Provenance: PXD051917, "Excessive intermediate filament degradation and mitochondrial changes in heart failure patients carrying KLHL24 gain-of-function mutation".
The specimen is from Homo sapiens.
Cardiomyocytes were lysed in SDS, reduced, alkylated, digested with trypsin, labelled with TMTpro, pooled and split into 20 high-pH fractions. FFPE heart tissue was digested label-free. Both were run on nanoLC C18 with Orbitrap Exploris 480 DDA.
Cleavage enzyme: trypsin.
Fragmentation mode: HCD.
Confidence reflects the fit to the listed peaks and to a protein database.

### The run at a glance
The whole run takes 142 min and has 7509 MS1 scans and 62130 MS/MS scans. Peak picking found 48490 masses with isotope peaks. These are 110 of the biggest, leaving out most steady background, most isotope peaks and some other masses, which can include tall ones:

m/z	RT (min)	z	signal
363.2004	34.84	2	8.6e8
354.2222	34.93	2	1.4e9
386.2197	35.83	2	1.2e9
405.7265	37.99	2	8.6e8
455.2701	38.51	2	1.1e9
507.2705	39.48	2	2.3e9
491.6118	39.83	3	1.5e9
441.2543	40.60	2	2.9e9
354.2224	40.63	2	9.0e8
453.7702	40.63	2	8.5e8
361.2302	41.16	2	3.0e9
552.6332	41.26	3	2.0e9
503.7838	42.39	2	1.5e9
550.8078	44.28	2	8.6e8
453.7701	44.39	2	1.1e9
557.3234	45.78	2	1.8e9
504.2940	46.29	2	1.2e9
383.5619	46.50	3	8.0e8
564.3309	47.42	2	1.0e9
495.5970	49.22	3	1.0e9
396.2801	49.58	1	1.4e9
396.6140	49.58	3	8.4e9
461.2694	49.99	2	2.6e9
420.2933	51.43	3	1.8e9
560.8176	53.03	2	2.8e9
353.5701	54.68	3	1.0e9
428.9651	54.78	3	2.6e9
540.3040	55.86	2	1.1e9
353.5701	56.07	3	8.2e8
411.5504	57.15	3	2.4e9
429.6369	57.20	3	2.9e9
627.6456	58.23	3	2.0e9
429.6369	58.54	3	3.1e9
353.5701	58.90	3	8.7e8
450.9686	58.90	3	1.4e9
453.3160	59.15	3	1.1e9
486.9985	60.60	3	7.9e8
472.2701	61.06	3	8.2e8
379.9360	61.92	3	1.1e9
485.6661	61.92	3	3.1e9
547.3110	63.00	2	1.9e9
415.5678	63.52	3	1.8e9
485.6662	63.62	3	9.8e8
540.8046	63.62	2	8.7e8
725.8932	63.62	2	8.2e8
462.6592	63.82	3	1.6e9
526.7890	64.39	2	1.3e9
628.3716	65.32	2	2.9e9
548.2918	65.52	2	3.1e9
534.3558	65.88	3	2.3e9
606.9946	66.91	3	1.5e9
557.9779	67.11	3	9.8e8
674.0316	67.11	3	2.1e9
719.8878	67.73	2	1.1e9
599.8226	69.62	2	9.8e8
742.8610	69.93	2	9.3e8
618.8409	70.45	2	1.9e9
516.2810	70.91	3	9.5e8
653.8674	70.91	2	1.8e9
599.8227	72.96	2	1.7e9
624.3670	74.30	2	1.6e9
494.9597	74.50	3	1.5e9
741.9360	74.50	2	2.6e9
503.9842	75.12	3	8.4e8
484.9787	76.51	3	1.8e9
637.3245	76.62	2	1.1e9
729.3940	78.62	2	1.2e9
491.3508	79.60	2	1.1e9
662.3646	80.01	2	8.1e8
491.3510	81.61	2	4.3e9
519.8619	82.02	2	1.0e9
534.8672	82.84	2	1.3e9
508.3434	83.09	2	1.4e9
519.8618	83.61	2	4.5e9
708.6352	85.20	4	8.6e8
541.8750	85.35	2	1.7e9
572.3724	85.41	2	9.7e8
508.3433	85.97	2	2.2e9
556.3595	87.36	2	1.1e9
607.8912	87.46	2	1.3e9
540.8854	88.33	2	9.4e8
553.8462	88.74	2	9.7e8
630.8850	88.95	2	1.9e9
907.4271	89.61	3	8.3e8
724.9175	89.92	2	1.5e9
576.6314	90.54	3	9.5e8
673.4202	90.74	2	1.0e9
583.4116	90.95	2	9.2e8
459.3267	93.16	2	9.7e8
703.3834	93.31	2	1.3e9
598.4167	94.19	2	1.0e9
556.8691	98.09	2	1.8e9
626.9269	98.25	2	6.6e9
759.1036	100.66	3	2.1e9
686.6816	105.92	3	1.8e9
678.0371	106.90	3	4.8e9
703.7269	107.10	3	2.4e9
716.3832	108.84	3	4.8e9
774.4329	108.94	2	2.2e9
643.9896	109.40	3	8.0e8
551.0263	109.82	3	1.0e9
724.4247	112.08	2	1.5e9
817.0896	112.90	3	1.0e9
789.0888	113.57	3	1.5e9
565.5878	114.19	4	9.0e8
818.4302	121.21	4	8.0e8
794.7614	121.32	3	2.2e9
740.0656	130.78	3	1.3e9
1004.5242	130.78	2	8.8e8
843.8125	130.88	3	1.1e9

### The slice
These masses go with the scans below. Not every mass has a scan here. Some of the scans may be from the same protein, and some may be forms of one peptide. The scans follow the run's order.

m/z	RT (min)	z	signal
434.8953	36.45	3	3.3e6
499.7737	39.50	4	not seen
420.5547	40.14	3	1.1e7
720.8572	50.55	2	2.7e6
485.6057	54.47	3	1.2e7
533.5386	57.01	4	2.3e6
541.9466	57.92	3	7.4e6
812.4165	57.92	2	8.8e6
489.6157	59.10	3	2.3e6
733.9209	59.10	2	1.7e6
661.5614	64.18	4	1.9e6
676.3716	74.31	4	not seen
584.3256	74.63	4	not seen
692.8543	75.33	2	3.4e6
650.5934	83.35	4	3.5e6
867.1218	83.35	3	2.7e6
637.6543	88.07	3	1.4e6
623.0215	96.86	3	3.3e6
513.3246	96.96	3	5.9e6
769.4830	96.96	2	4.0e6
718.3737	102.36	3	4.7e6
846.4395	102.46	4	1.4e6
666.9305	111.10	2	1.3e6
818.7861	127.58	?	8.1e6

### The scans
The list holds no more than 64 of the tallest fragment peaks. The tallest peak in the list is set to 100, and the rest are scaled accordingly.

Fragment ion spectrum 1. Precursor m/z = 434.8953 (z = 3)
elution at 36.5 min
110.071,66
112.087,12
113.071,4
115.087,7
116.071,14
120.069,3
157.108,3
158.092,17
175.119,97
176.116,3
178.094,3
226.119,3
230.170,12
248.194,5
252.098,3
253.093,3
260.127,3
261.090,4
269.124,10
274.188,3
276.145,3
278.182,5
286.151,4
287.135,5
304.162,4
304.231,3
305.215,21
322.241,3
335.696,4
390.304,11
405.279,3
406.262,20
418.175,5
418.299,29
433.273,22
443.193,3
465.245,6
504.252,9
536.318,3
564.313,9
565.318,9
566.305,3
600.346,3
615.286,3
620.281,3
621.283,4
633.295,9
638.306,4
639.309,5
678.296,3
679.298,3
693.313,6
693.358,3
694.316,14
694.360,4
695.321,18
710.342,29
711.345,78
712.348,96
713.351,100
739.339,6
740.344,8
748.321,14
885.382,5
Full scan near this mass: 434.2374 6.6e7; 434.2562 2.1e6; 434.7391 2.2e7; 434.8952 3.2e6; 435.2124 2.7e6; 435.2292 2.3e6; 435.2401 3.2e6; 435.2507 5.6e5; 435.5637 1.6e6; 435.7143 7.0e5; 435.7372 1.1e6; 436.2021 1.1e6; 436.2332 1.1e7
Candidates, best first:
* [+304.2071]-LHDESNQR | high
Source protein: Calmodulin-regulated spectrin-associated protein 1 (CAMSAP1, Q5T5Y3)
Labelled peaks: 175.119 y1 | 110.071 Imm-H | 418.299 b1 | 305.215 whole tag | 158.092 y1-NH3 | 748.321 y6 | 112.087 Imm-R-NH3 | 390.304 a1 | 633.295 y5 | 504.252 y4 | 885.382 y7 | 278.182 b2++ | 335.696 b3++ | 286.151 y2-NH3 | 443.193 y7++ | 615.286 y5-H2O | 157.108 y1-H2O

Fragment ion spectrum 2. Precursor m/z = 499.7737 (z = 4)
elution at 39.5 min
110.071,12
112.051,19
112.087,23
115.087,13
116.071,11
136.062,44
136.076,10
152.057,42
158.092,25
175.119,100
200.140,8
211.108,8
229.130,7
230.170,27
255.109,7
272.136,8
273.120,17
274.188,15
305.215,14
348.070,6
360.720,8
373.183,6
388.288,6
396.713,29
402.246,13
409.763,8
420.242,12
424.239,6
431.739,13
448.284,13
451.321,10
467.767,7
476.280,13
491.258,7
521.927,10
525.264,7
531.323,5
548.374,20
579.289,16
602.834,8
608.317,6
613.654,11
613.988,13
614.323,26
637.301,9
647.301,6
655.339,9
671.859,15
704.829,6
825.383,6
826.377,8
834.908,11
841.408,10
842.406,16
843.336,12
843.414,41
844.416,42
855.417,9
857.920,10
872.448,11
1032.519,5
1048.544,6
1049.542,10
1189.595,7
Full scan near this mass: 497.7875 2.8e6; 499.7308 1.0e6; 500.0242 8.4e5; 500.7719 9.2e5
Candidates, best first:
* [+304.2071]-RSEDQEEGGRPK[+304.2071] | fairly high
Source protein: E3 ubiquitin-protein ligase ZNF598 (ZNF598, Q86UK7)
Labelled peaks: 396.713 b4++ | 112.087 Imm-R-NH3 | 548.374 y2 | 305.215 whole tag | 451.321 y1 | 409.763 y5++ | 602.834 y8++ | 525.264 b6++ | 531.323 b2-NH3

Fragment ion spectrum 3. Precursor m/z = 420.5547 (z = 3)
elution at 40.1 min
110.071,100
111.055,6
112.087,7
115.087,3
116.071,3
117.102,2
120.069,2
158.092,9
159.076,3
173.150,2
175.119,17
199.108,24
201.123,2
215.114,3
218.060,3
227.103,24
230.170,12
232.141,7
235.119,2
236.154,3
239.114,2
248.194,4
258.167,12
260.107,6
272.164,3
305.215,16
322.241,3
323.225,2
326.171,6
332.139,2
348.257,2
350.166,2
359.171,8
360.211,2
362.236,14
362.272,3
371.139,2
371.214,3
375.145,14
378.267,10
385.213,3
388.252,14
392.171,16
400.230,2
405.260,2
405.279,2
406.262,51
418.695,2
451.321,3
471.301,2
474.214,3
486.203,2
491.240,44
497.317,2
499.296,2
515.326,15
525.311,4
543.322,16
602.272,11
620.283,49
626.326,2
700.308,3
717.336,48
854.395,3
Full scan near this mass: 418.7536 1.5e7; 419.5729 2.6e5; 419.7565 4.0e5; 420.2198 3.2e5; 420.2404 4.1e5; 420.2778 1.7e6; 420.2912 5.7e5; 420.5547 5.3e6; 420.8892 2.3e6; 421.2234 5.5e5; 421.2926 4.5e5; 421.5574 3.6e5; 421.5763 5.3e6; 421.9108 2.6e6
Candidates, best first:
* [+304.2071]-THPEVC[+57.0215]GR | high
Source protein: TRAF-type zinc finger domain-containing protein 1 (TRAFD1, O14545)
Labelled peaks: 110.071 Imm-H | 406.262 b1 | 620.283 y5 | 717.336 y6 | 491.240 y4 | 199.108 int. PE-CO | 227.103 int. PE | 175.119 y1 | 543.322 b2 | 392.171 y3 | 305.215 whole tag | 515.326 a2 | 375.145 y3-NH3 | 602.272 y5-H2O | 378.267 a1 | 158.092 y1-NH3 | 359.171 y6++ | 112.087 Imm-R-NH3 | 232.141 y2 | 260.107 int. VC[+57.0215] | 326.171 int. PEV | 525.311 b2-H2O | 854.395 y7 | 385.213 b4++ | 700.308 y6-NH3 | 474.214 y4-NH3 | 215.114 y2-NH3 | 272.164 b2++ | 218.060 int. C[+57.0215]G | 350.166 y6-H2O++ | 235.119 int. HP | 418.695 y7-H2O++ | 486.203 int. PEVC[+57.0215]

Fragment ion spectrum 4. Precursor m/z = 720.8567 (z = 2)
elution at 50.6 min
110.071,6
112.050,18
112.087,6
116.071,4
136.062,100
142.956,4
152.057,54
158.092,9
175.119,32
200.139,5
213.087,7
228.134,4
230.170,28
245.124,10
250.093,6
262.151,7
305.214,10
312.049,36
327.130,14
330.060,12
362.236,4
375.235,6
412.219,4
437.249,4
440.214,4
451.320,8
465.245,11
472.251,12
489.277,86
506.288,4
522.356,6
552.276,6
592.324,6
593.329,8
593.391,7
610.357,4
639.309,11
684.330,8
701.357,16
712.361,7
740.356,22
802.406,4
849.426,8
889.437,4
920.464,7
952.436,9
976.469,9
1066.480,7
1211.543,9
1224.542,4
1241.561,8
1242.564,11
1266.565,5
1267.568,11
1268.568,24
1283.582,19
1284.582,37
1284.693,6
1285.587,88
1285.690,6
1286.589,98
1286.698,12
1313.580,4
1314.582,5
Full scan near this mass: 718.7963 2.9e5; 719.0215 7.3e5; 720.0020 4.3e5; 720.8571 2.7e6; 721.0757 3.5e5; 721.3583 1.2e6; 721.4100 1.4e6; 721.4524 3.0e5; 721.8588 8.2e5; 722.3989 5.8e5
Candidates, best first:
* [+304.2071]-C[+57.0215]SSTPDNLSR | high
Source protein: Calmodulin-regulated spectrin-associated protein 1 (CAMSAP1, Q5T5Y3)
Labelled peaks: 489.277 y4 | 175.119 y1 | 740.356 b4 | 701.357 y6 | 327.130 int. PDN | 472.251 y4-NH3 | 639.309 b3 | 465.245 b1 | 245.124 y2-NH3 | 305.214 whole tag | 952.436 b6 | 976.469 y9 | 158.092 y1-NH3 | 684.330 y6-NH3 | 262.151 y2 | 712.361 a4 | 1066.480 b7 | 552.276 b2 | 375.235 y3 | 112.087 Imm-R-NH3 | 889.437 y8 | 437.249 a1 | 440.214 int. PDNL | 802.406 y7
Apparently also in the isolation window: [+304.2071]-GTEQEAAK[+304.2071] [z=2] - 451.320 y1 | 522.356 y2 | 592.324 b3 | 593.391 y3 | 849.426 b5 | 920.464 b6

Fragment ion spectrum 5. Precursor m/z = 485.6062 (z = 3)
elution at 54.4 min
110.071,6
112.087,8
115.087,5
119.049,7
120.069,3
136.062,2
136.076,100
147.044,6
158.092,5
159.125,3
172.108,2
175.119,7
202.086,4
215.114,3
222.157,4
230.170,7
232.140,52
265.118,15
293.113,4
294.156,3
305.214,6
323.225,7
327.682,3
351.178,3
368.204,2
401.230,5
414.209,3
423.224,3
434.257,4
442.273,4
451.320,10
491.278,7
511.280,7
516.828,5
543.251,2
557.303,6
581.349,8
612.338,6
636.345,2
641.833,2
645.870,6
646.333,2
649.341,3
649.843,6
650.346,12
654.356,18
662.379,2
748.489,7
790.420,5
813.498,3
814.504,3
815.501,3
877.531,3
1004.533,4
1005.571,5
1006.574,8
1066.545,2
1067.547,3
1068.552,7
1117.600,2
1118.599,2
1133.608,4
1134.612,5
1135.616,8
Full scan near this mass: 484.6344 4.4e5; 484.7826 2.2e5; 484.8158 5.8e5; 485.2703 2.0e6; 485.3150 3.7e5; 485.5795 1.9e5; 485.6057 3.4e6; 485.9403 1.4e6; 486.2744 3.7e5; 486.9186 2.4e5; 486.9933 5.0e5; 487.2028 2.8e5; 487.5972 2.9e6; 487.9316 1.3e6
Candidates, best first:
* [+304.2071]-EGPGRPPLDGR | high
Source protein: SR-related and CTD-associated factor 8 (SCAF8, Q9UPN6)
Labelled peaks: 232.140 y2 | 654.356 y6 | 112.087 Imm-R-NH3 | 491.278 b2 | 175.119 y1 | 511.280 y10++ | 305.214 whole tag | 557.303 y5 | 612.338 b9++ | 401.230 b5++ | 158.092 y1-NH3 | 434.257 b1 | 1004.533 y10-NH3 | 423.224 int. PPLD | 215.114 y2-NH3 | 327.682 y6++ | 368.204 int. GPGR | 636.345 y6-H2O

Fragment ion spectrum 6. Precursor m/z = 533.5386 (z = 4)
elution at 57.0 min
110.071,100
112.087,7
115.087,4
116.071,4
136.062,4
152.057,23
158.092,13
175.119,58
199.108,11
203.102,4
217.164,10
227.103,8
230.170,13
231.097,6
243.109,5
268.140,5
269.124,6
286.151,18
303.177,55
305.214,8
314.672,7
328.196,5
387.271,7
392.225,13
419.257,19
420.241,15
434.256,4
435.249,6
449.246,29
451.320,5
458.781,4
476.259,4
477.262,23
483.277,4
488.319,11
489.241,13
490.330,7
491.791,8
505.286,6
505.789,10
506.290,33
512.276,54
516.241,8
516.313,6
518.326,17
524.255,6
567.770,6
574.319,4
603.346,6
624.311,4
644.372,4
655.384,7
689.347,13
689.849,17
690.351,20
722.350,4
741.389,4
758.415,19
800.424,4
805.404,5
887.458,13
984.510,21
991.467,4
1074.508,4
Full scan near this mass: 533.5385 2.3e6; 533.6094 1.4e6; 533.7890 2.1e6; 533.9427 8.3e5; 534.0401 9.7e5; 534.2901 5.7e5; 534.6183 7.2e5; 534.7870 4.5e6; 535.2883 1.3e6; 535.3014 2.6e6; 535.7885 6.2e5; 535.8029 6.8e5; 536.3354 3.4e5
Candidates, best first:
* [+304.2071]-NVHQNIHPENQELVR | high
Source protein: E3 ubiquitin-protein ligase RNF170 (RNF170, Q96K19)
Labelled peaks: 110.071 Imm-H | 175.119 y1 | 449.246 b5++ | 984.510 y8 | 758.415 y6 | 419.257 b1 | 518.326 b2 | 392.225 b4++ | 158.092 y1-NH3 | 887.458 y7 | 199.108 int. PE-CO | 505.789 b6++ | 227.103 int. PE | 305.214 whole tag | 655.384 b3 | 112.087 Imm-R-NH3 | 490.330 a2 | 387.271 y3 | 516.313 y4 | 243.109 int. QN | 328.196 b3++ | 644.372 y5 | 741.389 y6-NH3 | 574.319 b7++

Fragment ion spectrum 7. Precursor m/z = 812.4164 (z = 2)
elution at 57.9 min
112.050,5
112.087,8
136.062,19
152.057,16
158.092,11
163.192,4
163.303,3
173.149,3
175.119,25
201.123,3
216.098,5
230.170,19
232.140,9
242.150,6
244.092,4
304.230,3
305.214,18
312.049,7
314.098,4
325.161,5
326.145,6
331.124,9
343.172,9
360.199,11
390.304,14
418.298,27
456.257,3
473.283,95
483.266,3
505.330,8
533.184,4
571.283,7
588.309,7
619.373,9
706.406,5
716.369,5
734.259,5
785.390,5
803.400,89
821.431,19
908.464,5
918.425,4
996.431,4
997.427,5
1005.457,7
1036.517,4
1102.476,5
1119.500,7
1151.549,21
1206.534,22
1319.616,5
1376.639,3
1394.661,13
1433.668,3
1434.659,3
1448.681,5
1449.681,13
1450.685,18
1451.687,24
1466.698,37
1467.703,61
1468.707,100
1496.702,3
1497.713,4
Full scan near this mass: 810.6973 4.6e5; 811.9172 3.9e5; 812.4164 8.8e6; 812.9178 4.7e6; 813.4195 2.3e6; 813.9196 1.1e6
Candidates, best first:
* [+304.2071]-LSNSDSQDIQGR | high
Source protein: TRAF-type zinc finger domain-containing protein 1 (TRAFD1, O14545)
Labelled peaks: 473.283 y4 | 803.400 y7 | 418.298 b1 | 175.119 y1 | 1206.534 y11 | 1151.549 b8 | 821.431 b5 | 305.214 whole tag | 390.304 a1 | 360.199 y3 | 158.092 y1-NH3 | 619.373 b3 | 343.172 y3-NH3 | 331.124 int. DSQ | 232.140 y2 | 112.087 Imm-R-NH3 | 505.330 b2 | 588.309 y5 | 1005.457 y9 | 571.283 y5-NH3 | 1119.500 y10 | 242.150 int. IQ | 716.369 y6 | 785.390 y7-H2O | 706.406 b4 | 908.464 b6 | 1102.476 y10-NH3 | 216.098 int. SQ | 918.425 y8 | 244.092 int. QD | 1036.517 b7 | 456.257 y4-NH3

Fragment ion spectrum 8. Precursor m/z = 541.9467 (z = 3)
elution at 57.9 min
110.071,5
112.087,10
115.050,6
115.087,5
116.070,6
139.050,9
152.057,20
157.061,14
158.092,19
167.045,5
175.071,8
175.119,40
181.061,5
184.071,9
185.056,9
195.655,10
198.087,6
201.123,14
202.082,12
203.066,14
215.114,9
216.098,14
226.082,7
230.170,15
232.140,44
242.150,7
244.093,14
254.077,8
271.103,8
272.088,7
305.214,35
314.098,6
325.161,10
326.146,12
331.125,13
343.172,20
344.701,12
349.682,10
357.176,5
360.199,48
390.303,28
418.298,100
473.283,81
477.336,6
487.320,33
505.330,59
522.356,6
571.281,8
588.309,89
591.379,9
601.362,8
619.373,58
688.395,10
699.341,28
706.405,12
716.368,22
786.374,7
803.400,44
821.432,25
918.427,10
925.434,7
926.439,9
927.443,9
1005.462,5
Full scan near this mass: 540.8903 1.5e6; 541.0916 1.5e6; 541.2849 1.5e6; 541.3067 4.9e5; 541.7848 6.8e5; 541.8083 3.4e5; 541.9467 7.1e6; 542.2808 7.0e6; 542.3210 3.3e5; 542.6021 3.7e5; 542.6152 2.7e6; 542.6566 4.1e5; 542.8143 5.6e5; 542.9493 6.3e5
The same neutral mass as scan 7, at another charge and at about the same time. Recurring here: scan 7's y2, y3, y4, y5, y6, y7, y8 and y9.
Candidates, best first:
* [+304.2071]-LSNSDSQDIQGR | high
Source protein: TRAF-type zinc finger domain-containing protein 1 (TRAFD1, O14545)
Labelled peaks: 418.298 b1 | 588.309 y5 | 473.283 y4 | 505.330 b2 | 619.373 b3 | 360.199 y3 | 803.400 y7 | 232.140 y2 | 175.119 y1 | 305.214 whole tag | 487.320 b2-H2O | 699.341 y6-NH3 | 390.303 a1 | 821.432 b5 | 716.368 y6 | 343.172 y3-NH3 | 158.092 y1-NH3 | 216.098 int. SQ | 203.066 int. SD | 244.093 int. QD | 331.125 int. DSQ | 706.405 b4 | 202.082 int. SN | 918.427 y8 | 349.682 y6-H2O++ | 112.087 Imm-R-NH3 | 688.395 b4-H2O | 184.071 int. SN-H2O | 185.056 int. SD-H2O | 591.379 a3 | 215.114 y2-NH3 | 175.071 int. SD-CO | 601.362 b3-H2O | 571.281 y5-NH3 | 786.374 y7-NH3 | 242.150 int. IQ | 198.087 int. SQ-H2O | 477.336 a2 | 357.176 int. QDI | 1005.462 y9

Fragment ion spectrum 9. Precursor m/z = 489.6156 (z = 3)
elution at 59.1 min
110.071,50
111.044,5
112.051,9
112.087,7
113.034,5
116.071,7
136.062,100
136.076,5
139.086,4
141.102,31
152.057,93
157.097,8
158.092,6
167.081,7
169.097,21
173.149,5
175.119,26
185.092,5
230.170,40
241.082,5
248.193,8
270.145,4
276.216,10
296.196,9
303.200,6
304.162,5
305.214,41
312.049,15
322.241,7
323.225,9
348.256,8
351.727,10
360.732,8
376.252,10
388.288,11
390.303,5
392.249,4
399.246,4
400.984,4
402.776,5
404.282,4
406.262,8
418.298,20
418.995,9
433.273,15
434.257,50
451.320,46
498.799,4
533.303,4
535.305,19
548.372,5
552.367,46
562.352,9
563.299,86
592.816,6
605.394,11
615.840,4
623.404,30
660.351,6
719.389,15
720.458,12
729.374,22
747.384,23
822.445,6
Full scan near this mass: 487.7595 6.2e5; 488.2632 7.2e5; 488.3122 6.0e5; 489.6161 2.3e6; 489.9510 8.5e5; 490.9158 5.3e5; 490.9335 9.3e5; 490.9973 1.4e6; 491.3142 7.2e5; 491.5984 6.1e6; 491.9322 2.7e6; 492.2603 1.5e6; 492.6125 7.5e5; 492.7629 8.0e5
Candidates, best first:
* [+304.2071]-EEPSPATK[+304.2071] | high
Source protein: Disks large-associated protein 4 (DLGAP4, Q9Y2H0)
Labelled peaks: 563.299 b2 | 434.257 b1 | 451.320 y1 | 552.367 y2 | 305.214 whole tag | 623.404 y3 | 747.384 b4 | 729.374 b4-H2O | 535.305 a2 | 719.389 a4 | 720.458 y4 | 605.394 y3-H2O | 351.727 y4-H2O++ | 406.262 a1 | 360.732 y4++ | 660.351 b3 | 303.200 y3-H2O++ | 270.145 int. PAT

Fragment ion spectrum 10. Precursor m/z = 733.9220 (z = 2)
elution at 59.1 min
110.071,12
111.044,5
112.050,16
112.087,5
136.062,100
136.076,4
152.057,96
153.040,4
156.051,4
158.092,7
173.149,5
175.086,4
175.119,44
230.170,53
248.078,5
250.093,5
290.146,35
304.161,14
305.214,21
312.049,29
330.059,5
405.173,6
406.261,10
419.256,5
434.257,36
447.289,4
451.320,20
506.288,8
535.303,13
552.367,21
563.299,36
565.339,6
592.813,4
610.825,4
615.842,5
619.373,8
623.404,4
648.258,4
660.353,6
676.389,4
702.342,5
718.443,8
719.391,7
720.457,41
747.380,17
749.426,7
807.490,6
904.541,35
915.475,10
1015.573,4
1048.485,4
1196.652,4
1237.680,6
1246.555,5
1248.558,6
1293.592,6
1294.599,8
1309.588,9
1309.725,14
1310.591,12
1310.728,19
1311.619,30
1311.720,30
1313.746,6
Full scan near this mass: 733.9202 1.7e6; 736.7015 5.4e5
The same neutral mass as scan 9, in a different charge state and at about the same time. Shared peaks include that scan's b1, b2, b3, b4, y1, y2, y3 and y4.
Candidates, best first:
* [+304.2071]-EEPSPATK[+304.2071] | high
Source protein: Disks large-associated protein 4 (DLGAP4, Q9Y2H0)
Labelled peaks: 720.457 y4 | 434.257 b1 | 563.299 b2 | 904.541 y6 | 552.367 y2 | 305.214 whole tag | 451.320 y1 | 747.380 b4 | 535.303 a2 | 915.475 b6 | 406.261 a1 | 719.391 a4 | 660.353 b3 | 807.490 y5 | 1015.573 y7-H2O | 623.404 y3

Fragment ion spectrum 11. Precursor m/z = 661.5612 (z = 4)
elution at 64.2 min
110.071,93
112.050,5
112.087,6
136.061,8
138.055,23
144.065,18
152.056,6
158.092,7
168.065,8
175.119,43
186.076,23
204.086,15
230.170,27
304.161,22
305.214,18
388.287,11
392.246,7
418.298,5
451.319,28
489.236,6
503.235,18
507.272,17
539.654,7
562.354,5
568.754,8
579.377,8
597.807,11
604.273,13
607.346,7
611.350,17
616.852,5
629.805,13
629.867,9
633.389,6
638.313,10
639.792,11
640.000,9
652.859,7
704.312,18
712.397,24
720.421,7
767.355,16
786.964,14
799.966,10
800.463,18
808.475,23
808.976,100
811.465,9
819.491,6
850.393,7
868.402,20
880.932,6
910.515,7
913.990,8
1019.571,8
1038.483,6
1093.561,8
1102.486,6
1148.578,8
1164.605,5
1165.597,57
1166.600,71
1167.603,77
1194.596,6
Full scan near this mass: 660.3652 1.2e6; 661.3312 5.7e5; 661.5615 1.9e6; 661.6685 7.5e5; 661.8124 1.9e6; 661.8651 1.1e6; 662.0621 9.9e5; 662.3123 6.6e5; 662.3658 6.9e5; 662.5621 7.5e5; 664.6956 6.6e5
Candidates, best first:
* [+304.2071]-SDMETHMAAEHC[+57.0215]QVTC[+57.0215]K[+304.2071] | high
Source protein: TRAF-type zinc finger domain-containing protein 1 (TRAFD1, O14545)
Labelled peaks: 110.071 Imm-H | 451.319 y1 | 712.397 y3 | 868.402 b5 | 704.312 b10++ | 305.214 whole tag | 503.235 b6++ | 507.272 b2 | 611.350 y2 | 767.355 b4 | 604.273 b8++ | 639.792 b9++ | 638.313 b3 | 811.465 y4 | 568.754 b7++ | 850.393 b5-H2O | 392.246 b1

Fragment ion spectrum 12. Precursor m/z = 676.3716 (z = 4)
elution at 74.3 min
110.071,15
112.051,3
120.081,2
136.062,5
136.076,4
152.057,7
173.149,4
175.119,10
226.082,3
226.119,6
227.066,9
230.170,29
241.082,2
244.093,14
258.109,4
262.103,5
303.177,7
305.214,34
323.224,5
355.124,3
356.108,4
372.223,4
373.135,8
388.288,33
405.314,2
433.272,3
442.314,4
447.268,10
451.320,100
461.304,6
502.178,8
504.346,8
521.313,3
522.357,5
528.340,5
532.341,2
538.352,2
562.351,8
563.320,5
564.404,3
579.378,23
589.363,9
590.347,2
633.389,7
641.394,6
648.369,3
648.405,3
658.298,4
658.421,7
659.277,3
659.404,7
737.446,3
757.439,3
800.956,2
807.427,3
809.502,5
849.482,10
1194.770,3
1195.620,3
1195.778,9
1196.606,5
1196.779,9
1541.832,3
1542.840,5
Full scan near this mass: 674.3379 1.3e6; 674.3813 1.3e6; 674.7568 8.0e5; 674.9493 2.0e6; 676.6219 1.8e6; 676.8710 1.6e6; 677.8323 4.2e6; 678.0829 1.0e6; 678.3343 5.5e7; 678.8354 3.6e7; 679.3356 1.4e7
Candidates, best first:
* [+42.0106]-SDQEAK[+304.2071]PSTEDLGDK[+304.2071]K[+304.2071] | high
Source protein: Small ubiquitin-related modifier 1 (SUMO1, P63165)
Labelled peaks: 451.320 y1 | 305.214 whole tag | 849.482 y10++ | 227.066 b2-H2O | 502.178 b4 | 373.135 b3 | 633.389 y6-H2O++ | 528.340 y4++ | 356.108 b3-NH3 | 442.314 y2++ | 355.124 b3-H2O | 757.439 y8++ | 800.956 y9++

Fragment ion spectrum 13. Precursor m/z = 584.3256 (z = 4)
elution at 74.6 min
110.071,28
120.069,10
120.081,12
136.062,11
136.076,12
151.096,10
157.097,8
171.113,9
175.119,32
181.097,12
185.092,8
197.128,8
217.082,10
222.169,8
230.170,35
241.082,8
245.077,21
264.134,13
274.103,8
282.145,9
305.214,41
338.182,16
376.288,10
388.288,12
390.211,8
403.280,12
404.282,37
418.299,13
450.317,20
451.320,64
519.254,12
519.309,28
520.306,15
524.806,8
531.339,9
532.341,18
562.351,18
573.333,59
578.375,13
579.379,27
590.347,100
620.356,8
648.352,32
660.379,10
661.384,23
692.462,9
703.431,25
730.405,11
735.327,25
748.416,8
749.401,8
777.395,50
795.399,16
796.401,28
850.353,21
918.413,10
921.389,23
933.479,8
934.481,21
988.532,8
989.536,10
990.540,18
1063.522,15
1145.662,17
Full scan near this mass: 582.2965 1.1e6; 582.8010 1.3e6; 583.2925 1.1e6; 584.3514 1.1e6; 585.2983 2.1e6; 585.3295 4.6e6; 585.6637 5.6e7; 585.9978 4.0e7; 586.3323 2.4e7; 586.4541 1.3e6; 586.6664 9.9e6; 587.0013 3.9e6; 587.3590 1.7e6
Candidates, best first:
* [+304.2071]-VDEEPTTLPSGEAK[+304.2071]PR | fairly high
Source protein: WASH complex subunit 2A (WASHC2A, Q641Q2) (or a close relative)
Labelled peaks: 573.333 y8++ | 777.395 b4 | 305.214 whole tag | 404.282 b1 | 175.119 y1 | 648.352 b3 | 519.309 b2 | 1145.662 y8 | 376.288 a1 | 524.806 y7++ | 749.401 a4 | 274.103 int. SGE | 620.356 a3

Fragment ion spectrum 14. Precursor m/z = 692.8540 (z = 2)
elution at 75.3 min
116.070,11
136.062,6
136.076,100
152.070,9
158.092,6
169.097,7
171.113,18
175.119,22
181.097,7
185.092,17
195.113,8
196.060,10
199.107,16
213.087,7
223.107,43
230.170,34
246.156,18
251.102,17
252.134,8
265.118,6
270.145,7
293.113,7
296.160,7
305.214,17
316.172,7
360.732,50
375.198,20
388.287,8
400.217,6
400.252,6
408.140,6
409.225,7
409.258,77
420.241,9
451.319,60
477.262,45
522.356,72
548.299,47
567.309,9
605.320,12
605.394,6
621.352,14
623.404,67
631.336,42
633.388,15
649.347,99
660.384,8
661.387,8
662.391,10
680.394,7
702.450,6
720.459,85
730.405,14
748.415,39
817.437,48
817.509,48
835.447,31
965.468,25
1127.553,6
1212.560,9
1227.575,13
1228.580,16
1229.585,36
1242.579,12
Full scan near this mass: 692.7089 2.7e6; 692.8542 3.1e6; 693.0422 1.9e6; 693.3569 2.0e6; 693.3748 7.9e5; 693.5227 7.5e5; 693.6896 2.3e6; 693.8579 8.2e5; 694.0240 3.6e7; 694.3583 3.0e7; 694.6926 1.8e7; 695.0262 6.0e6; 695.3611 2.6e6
Candidates, best first:
* [+304.2071]-DFLQSDEAR | fairly high
Source protein: E3 ubiquitin-protein ligase ZNF598 (ZNF598, Q86UK7)
Labelled peaks: 965.468 y8 | 175.119 y1 | 375.198 y3 | 246.156 y2 | 305.214 whole tag | 567.309 b2 | 420.241 b1 | 680.394 b3 | 158.092 y1-NH3

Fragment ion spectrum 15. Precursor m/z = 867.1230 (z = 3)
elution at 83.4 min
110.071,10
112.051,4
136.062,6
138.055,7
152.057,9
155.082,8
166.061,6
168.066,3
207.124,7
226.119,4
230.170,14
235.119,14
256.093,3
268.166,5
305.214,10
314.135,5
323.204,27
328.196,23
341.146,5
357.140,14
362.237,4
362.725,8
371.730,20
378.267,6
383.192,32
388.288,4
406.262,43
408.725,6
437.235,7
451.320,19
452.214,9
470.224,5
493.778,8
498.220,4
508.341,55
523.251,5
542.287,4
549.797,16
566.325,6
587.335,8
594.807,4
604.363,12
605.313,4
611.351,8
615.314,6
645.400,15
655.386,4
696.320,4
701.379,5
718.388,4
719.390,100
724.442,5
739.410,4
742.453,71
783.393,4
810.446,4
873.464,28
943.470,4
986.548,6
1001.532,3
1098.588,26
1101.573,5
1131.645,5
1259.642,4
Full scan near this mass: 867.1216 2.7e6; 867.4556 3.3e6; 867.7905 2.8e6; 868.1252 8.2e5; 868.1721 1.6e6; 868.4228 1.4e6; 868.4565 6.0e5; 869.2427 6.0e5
Candidates, best first:
* [+304.2071]-TPTDPGLDSALEPSGDPHGK[+304.2071] | high
Source protein: Calmodulin-regulated spectrin-associated protein 1 (CAMSAP1, Q5T5Y3)
Labelled peaks: 719.390 b4 | 742.453 y4 | 508.341 y2 | 406.262 b1 | 383.192 int. DPGL | 873.464 b6 | 323.204 y3++ | 1098.588 y8 | 371.730 y4++ | 451.320 y1 | 549.797 y8++ | 645.400 y3 | 357.140 int. PSGD | 235.119 int. PH | 604.363 b3 | 305.214 whole tag | 110.071 Imm-H | 155.082 int. PG | 207.124 int. PH-CO | 986.548 b7 | 378.267 a1 | 701.379 b4-H2O | 724.442 y4-H2O | 314.135 int. PTD | 470.224 int. PGLDS | 1101.573 b8 | 268.166 int. PGL | 1259.642 b10 | 605.313 y9-H2O++ | 1001.532 y7

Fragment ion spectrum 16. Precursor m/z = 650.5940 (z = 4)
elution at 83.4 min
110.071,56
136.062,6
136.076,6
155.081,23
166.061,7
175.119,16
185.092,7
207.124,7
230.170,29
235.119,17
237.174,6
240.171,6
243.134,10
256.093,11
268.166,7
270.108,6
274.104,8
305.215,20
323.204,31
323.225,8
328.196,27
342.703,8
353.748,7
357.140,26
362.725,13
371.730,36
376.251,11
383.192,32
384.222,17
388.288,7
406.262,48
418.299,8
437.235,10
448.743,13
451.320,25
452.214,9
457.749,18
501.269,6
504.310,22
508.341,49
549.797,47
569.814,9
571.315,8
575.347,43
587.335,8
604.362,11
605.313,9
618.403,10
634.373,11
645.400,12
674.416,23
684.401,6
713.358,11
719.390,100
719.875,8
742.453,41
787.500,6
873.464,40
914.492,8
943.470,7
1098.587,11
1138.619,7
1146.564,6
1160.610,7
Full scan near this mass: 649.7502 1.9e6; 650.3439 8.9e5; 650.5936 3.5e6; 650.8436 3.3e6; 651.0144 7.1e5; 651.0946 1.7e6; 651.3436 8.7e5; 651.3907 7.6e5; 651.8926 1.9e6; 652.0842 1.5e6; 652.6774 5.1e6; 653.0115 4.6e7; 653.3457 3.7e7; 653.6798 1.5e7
Same neutral mass as scan 15, in a different charge state and at about the same time. The peaks in common include scan 15's y1, y2, y3, y3++, y4, y4++, y8 and y8++.
Candidates, best first:
* [+304.2071]-TPTDPGLDSALEPSGDPHGK[+304.2071] | high
Source protein: Calmodulin-regulated spectrin-associated protein 1 (CAMSAP1, Q5T5Y3)
Labelled peaks: 719.390 b4 | 110.071 Imm-H | 508.341 y2 | 406.262 b1 | 549.797 y8++ | 742.453 y4 | 873.464 b6 | 371.730 y4++ | 383.192 int. DPGL | 323.204 y3++ | 357.140 int. PSGD | 451.320 y1 | 155.081 int. PG | 305.215 whole tag | 457.749 y6++ | 235.119 int. PH | 645.400 y3 | 604.362 b3 | 256.093 int. DSA-H2O | 1098.587 y8 | 243.134 int. LE | 605.313 y9-H2O++ | 274.104 int. DSA | 207.124 int. PH-CO | 268.166 int. PGL | 185.092 int. PS | 501.269 y7++ | 270.108 int. DPG

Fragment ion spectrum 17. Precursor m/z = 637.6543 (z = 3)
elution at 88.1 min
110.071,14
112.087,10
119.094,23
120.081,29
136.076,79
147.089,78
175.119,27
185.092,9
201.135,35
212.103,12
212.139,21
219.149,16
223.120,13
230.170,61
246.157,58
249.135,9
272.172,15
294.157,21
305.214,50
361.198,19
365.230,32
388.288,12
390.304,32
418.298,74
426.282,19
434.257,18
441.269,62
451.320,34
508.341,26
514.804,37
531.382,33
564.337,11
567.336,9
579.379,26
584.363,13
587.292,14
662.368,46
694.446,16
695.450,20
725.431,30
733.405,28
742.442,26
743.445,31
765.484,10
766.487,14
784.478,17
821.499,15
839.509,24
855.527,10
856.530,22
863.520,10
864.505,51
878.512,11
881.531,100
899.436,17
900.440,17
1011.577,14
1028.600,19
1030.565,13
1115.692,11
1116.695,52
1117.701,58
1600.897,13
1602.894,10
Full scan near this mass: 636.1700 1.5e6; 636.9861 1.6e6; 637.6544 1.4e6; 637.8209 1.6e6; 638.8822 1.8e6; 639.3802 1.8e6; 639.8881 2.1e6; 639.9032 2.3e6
Candidates, best first:
* [+304.2071]-ELDAYNPNTPEWR selected as M+2 | fairly high
Source protein: VPS10 domain-containing receptor SorCS2 (SORCS2, Q96PQ0)
Labelled peaks: 136.076 Imm-Y | 305.214 whole tag | 662.368 b3 | 733.405 b4 | 175.119 y1 | 361.198 y2 | 434.257 b1 | 900.440 y7 13C | 899.436 y7 | 587.292 y4 | 112.087 Imm-R-NH3

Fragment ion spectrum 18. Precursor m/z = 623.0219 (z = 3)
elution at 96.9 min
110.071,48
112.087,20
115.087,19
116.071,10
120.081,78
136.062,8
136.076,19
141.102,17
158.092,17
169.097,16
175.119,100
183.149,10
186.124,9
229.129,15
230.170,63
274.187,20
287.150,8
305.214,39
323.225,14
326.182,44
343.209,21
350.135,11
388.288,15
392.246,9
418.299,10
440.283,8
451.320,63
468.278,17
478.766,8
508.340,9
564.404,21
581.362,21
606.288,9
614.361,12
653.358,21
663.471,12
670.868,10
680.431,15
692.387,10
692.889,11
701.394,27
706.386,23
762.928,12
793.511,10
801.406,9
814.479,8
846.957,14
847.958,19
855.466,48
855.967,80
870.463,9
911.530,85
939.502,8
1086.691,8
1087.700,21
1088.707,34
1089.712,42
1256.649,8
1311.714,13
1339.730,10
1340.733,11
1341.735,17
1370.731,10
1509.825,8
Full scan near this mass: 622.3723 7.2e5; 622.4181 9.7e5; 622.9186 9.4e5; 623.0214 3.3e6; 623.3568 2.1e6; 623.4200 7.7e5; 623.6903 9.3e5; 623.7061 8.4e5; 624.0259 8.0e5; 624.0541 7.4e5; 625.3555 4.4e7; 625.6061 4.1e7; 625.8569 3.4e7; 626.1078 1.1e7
Candidates, best first:
* [+304.2071]-SFGGFRPLSSALPAR | high
Source protein: Zinc finger protein 219 (ZNF219, Q9P2Y4)
Labelled peaks: 175.119 y1 | 911.530 y9 | 120.081 Imm-F | 326.182 y3-NH3 | 305.214 whole tag | 701.394 y7 | 706.386 b11++ | 653.358 b4 | 343.209 y3 | 112.087 Imm-R-NH3 | 1341.735 b10 13C | 158.092 y1-NH3 | 229.129 y2-NH3 | 1311.714 y13-NH3 | 614.361 y6 | 762.928 b12++ | 1340.733 b10 | 670.868 b10++ | 392.246 b1 | 814.479 y8 | 478.766 b6++ | 939.502 b6-NH3

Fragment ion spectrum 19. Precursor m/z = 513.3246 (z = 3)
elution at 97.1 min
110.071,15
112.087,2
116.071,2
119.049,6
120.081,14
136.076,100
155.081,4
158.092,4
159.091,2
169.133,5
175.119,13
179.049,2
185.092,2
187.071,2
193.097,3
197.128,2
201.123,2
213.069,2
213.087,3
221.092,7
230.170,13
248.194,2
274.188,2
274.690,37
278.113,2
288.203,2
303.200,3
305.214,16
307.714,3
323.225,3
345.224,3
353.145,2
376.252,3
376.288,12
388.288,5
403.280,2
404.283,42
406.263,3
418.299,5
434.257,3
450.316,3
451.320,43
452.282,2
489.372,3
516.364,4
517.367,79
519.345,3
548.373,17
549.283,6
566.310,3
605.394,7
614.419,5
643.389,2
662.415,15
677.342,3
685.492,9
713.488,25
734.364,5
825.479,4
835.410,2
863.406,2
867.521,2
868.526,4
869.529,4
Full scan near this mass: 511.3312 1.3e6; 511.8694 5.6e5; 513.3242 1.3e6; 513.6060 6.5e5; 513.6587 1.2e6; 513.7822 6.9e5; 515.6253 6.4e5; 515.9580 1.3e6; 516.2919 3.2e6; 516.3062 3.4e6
Candidates, best first:
* [+304.2071]-VLPVYGGPK[+304.2071] | high
Source protein: SR-related and CTD-associated factor 8 (SCAF8, Q9UPN6)
Labelled peaks: 136.076 Imm-Y | 517.367 b2 | 451.320 y1 | 404.283 b1 | 274.690 y2++ | 713.488 b4 | 548.373 y2 | 305.214 whole tag | 662.415 y4 | 376.288 a1 | 685.492 a4 | 221.092 int. YG | 605.394 y3 | 169.133 int. PV-CO | 614.419 b3 | 155.081 int. GP | 825.479 y5 | 489.372 a2 | 303.200 y3++ | 193.097 int. YG-CO | 197.128 int. PV | 278.113 int. YGG

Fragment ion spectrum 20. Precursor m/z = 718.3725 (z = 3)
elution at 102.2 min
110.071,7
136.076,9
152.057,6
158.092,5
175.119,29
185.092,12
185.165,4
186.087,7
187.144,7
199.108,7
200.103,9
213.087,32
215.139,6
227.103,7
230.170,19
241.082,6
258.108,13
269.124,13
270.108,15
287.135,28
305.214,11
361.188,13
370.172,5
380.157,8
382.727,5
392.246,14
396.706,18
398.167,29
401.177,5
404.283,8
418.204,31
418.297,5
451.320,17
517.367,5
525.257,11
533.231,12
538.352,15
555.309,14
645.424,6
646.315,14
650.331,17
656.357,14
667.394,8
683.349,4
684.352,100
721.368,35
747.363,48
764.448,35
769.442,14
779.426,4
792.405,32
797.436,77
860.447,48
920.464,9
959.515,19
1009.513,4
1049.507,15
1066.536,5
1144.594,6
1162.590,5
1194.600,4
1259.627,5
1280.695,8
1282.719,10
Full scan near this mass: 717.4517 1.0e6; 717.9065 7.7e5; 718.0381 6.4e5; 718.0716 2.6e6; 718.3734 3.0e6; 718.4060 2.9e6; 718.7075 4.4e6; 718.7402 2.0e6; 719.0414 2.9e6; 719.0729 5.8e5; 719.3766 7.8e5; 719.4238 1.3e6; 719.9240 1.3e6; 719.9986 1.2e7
Candidates, best first:
* [+304.2071]-ETDAAAEGPIPC[+57.0215]RRM[+15.9949]R selected as M+3 | very low
* [+304.2071]-ETDAAAEGPIP[+15.9949]C[+57.0215]RRMR selected as M+3 | very low
* [+304.2071]-ETDAAAEGP[+15.9949]IPC[+57.0215]RRMR selected as M+3 | very low
Same sequence; the site is what is uncertain.
Source protein: Disks large-associated protein 4 (DLGAP4, Q9Y2H0), if the peptide is right
Labelled peaks (first sequence): 721.368 b4 | 792.405 b5 | 175.119 y1 | 650.331 b3 | 1049.507 b8 | 305.214 whole tag | 158.092 y1-NH3

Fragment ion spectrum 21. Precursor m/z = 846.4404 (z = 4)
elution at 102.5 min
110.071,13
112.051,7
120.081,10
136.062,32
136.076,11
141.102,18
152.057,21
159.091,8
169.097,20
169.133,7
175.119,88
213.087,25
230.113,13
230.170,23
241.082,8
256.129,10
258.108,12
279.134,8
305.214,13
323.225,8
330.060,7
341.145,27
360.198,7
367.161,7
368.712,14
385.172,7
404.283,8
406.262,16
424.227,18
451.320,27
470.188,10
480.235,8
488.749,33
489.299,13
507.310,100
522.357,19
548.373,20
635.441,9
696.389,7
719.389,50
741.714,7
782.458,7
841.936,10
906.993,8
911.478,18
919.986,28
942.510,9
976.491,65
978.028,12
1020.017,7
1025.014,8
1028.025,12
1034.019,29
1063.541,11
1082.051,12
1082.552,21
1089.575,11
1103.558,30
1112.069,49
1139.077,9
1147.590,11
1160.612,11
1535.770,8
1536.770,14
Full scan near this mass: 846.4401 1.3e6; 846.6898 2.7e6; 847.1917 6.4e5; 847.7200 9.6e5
Candidates, best first:
* [+304.2071]-TTPDQELAPASEPVWERPWSVEEIRR | fairly high
Source protein: WASH complex subunit 2A (WASHC2A, Q641Q2)
Labelled peaks: 507.310 b2 | 175.119 y1 | 976.491 b6 | 719.389 b4 | 1112.069 y18++ | 1103.558 y18-NH3++ | 919.986 y14++ | 341.145 int. PDQ | 213.087 int. PD | 169.097 int. AP | 141.102 int. AP-CO | 911.478 y14-NH3++ | 406.262 b1 | 489.299 b2-H2O | 230.113 int. QE-CO | 305.214 whole tag | 1028.025 y16++ | 258.108 int. QE | 1089.575 b7 | 1147.590 y19++ | 1160.612 b8 | 1063.541 y17++ | 256.129 int. PAS | 470.188 int. PDQE | 841.936 p-H2O++++ | 1139.077 y19-NH3++ | 159.091 Imm-W | 385.172 int. PASE | 741.714 y18+++

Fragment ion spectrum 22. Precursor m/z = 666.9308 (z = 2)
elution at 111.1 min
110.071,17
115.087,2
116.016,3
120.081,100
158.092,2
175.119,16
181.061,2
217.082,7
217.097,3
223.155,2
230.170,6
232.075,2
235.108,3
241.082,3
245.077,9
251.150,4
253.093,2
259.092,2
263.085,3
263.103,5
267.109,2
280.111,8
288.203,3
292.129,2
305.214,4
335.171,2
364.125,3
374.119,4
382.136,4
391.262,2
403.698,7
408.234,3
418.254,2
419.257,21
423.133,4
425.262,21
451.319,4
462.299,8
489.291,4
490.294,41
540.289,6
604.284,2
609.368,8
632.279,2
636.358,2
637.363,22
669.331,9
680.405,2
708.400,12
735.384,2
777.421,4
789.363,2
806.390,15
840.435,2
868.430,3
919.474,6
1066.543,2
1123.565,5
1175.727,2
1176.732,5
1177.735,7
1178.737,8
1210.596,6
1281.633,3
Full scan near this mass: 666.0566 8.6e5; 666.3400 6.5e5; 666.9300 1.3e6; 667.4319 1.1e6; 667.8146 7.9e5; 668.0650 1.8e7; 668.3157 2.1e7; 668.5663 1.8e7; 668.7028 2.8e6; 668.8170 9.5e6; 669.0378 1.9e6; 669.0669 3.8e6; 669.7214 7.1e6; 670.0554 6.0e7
Candidates, best first: none found

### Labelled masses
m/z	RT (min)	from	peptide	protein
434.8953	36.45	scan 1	[+304.2071]-LHDESNQR	CAMSAP1
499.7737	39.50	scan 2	[+304.2071]-RSEDQEEGGRPK[+304.2071]	ZNF598
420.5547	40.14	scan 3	[+304.2071]-THPEVC[+57.0215]GR	TRAFD1
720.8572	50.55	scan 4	[+304.2071]-C[+57.0215]SSTPDNLSR	CAMSAP1
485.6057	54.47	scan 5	[+304.2071]-EGPGRPPLDGR	SCAF8
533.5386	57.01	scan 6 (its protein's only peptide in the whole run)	[+304.2071]-NVHQNIHPENQELVR	RNF170 (rests on one peptide)
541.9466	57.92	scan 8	[+304.2071]-LSNSDSQDIQGR	TRAFD1
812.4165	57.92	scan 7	[+304.2071]-LSNSDSQDIQGR	TRAFD1
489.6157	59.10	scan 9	[+304.2071]-EEPSPATK[+304.2071]	DLGAP4
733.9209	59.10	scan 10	[+304.2071]-EEPSPATK[+304.2071]	DLGAP4
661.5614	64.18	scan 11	[+304.2071]-SDMETHMAAEHC[+57.0215]QVTC[+57.0215]K[+304.2071]	TRAFD1
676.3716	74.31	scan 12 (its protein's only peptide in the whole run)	[+42.0106]-SDQEAK[+304.2071]PSTEDLGDK[+304.2071]K[+304.2071]	SUMO1 (rests on one peptide)
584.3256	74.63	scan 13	[+304.2071]-VDEEPTTLPSGEAK[+304.2071]PR	WASHC2A (or a close relative)
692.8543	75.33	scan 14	[+304.2071]-DFLQSDEAR	ZNF598
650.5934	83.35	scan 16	[+304.2071]-TPTDPGLDSALEPSGDPHGK[+304.2071]	CAMSAP1
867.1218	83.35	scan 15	[+304.2071]-TPTDPGLDSALEPSGDPHGK[+304.2071]	CAMSAP1
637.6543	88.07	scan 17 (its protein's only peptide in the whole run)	[+304.2071]-ELDAYNPNTPEWR selected as M+2	SORCS2 (rests on one peptide)
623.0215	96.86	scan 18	[+304.2071]-SFGGFRPLSSALPAR	ZNF219
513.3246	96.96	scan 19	[+304.2071]-VLPVYGGPK[+304.2071]	SCAF8
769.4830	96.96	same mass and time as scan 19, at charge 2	[+304.2071]-VLPVYGGPK[+304.2071]	SCAF8
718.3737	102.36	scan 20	[+304.2071]-ETDAAAEGPIPC[+57.0215]RRM[+15.9949]R selected as M+3 (only a guess)	DLGAP4, if the peptide is right
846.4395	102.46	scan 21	[+304.2071]-TTPDQELAPASEPVWERPWSVEEIRR	WASHC2A
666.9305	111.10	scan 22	unknown	-
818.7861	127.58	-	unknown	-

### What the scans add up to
- Scans 1, 4, 15 and 16: 3 peptides of Calmodulin-regulated spectrin-associated protein 1 (CAMSAP1, Q5T5Y3). These scans cover residues 1144-1163, 1171-1178 and 1386-1395 of its 1602 residues.
- Scans 2 and 14: 2 peptides of E3 ubiquitin-protein ligase ZNF598 (ZNF598, Q86UK7). These scans cover residues 363-374 and 766-774 of its 904 residues.
- Scans 3, 7, 8 and 11: 3 peptides of TRAF-type zinc finger domain-containing protein 1 (TRAFD1, O14545). These scans cover residues 49-65, 130-137 and 486-497 of its 582 residues.
- Scans 5 and 19: 2 peptides of SR-related and CTD-associated factor 8 (SCAF8, Q9UPN6). These scans cover residues 1047-1057 and 1106-1114 of its 1271 residues.
- Scans 13 and 21: 2 peptides of WASH complex subunit 2A (WASHC2A, Q641Q2). These scans cover residues 5-30 and 305-320 of its 1341 residues. 1 of the peptides could also come from a close relative.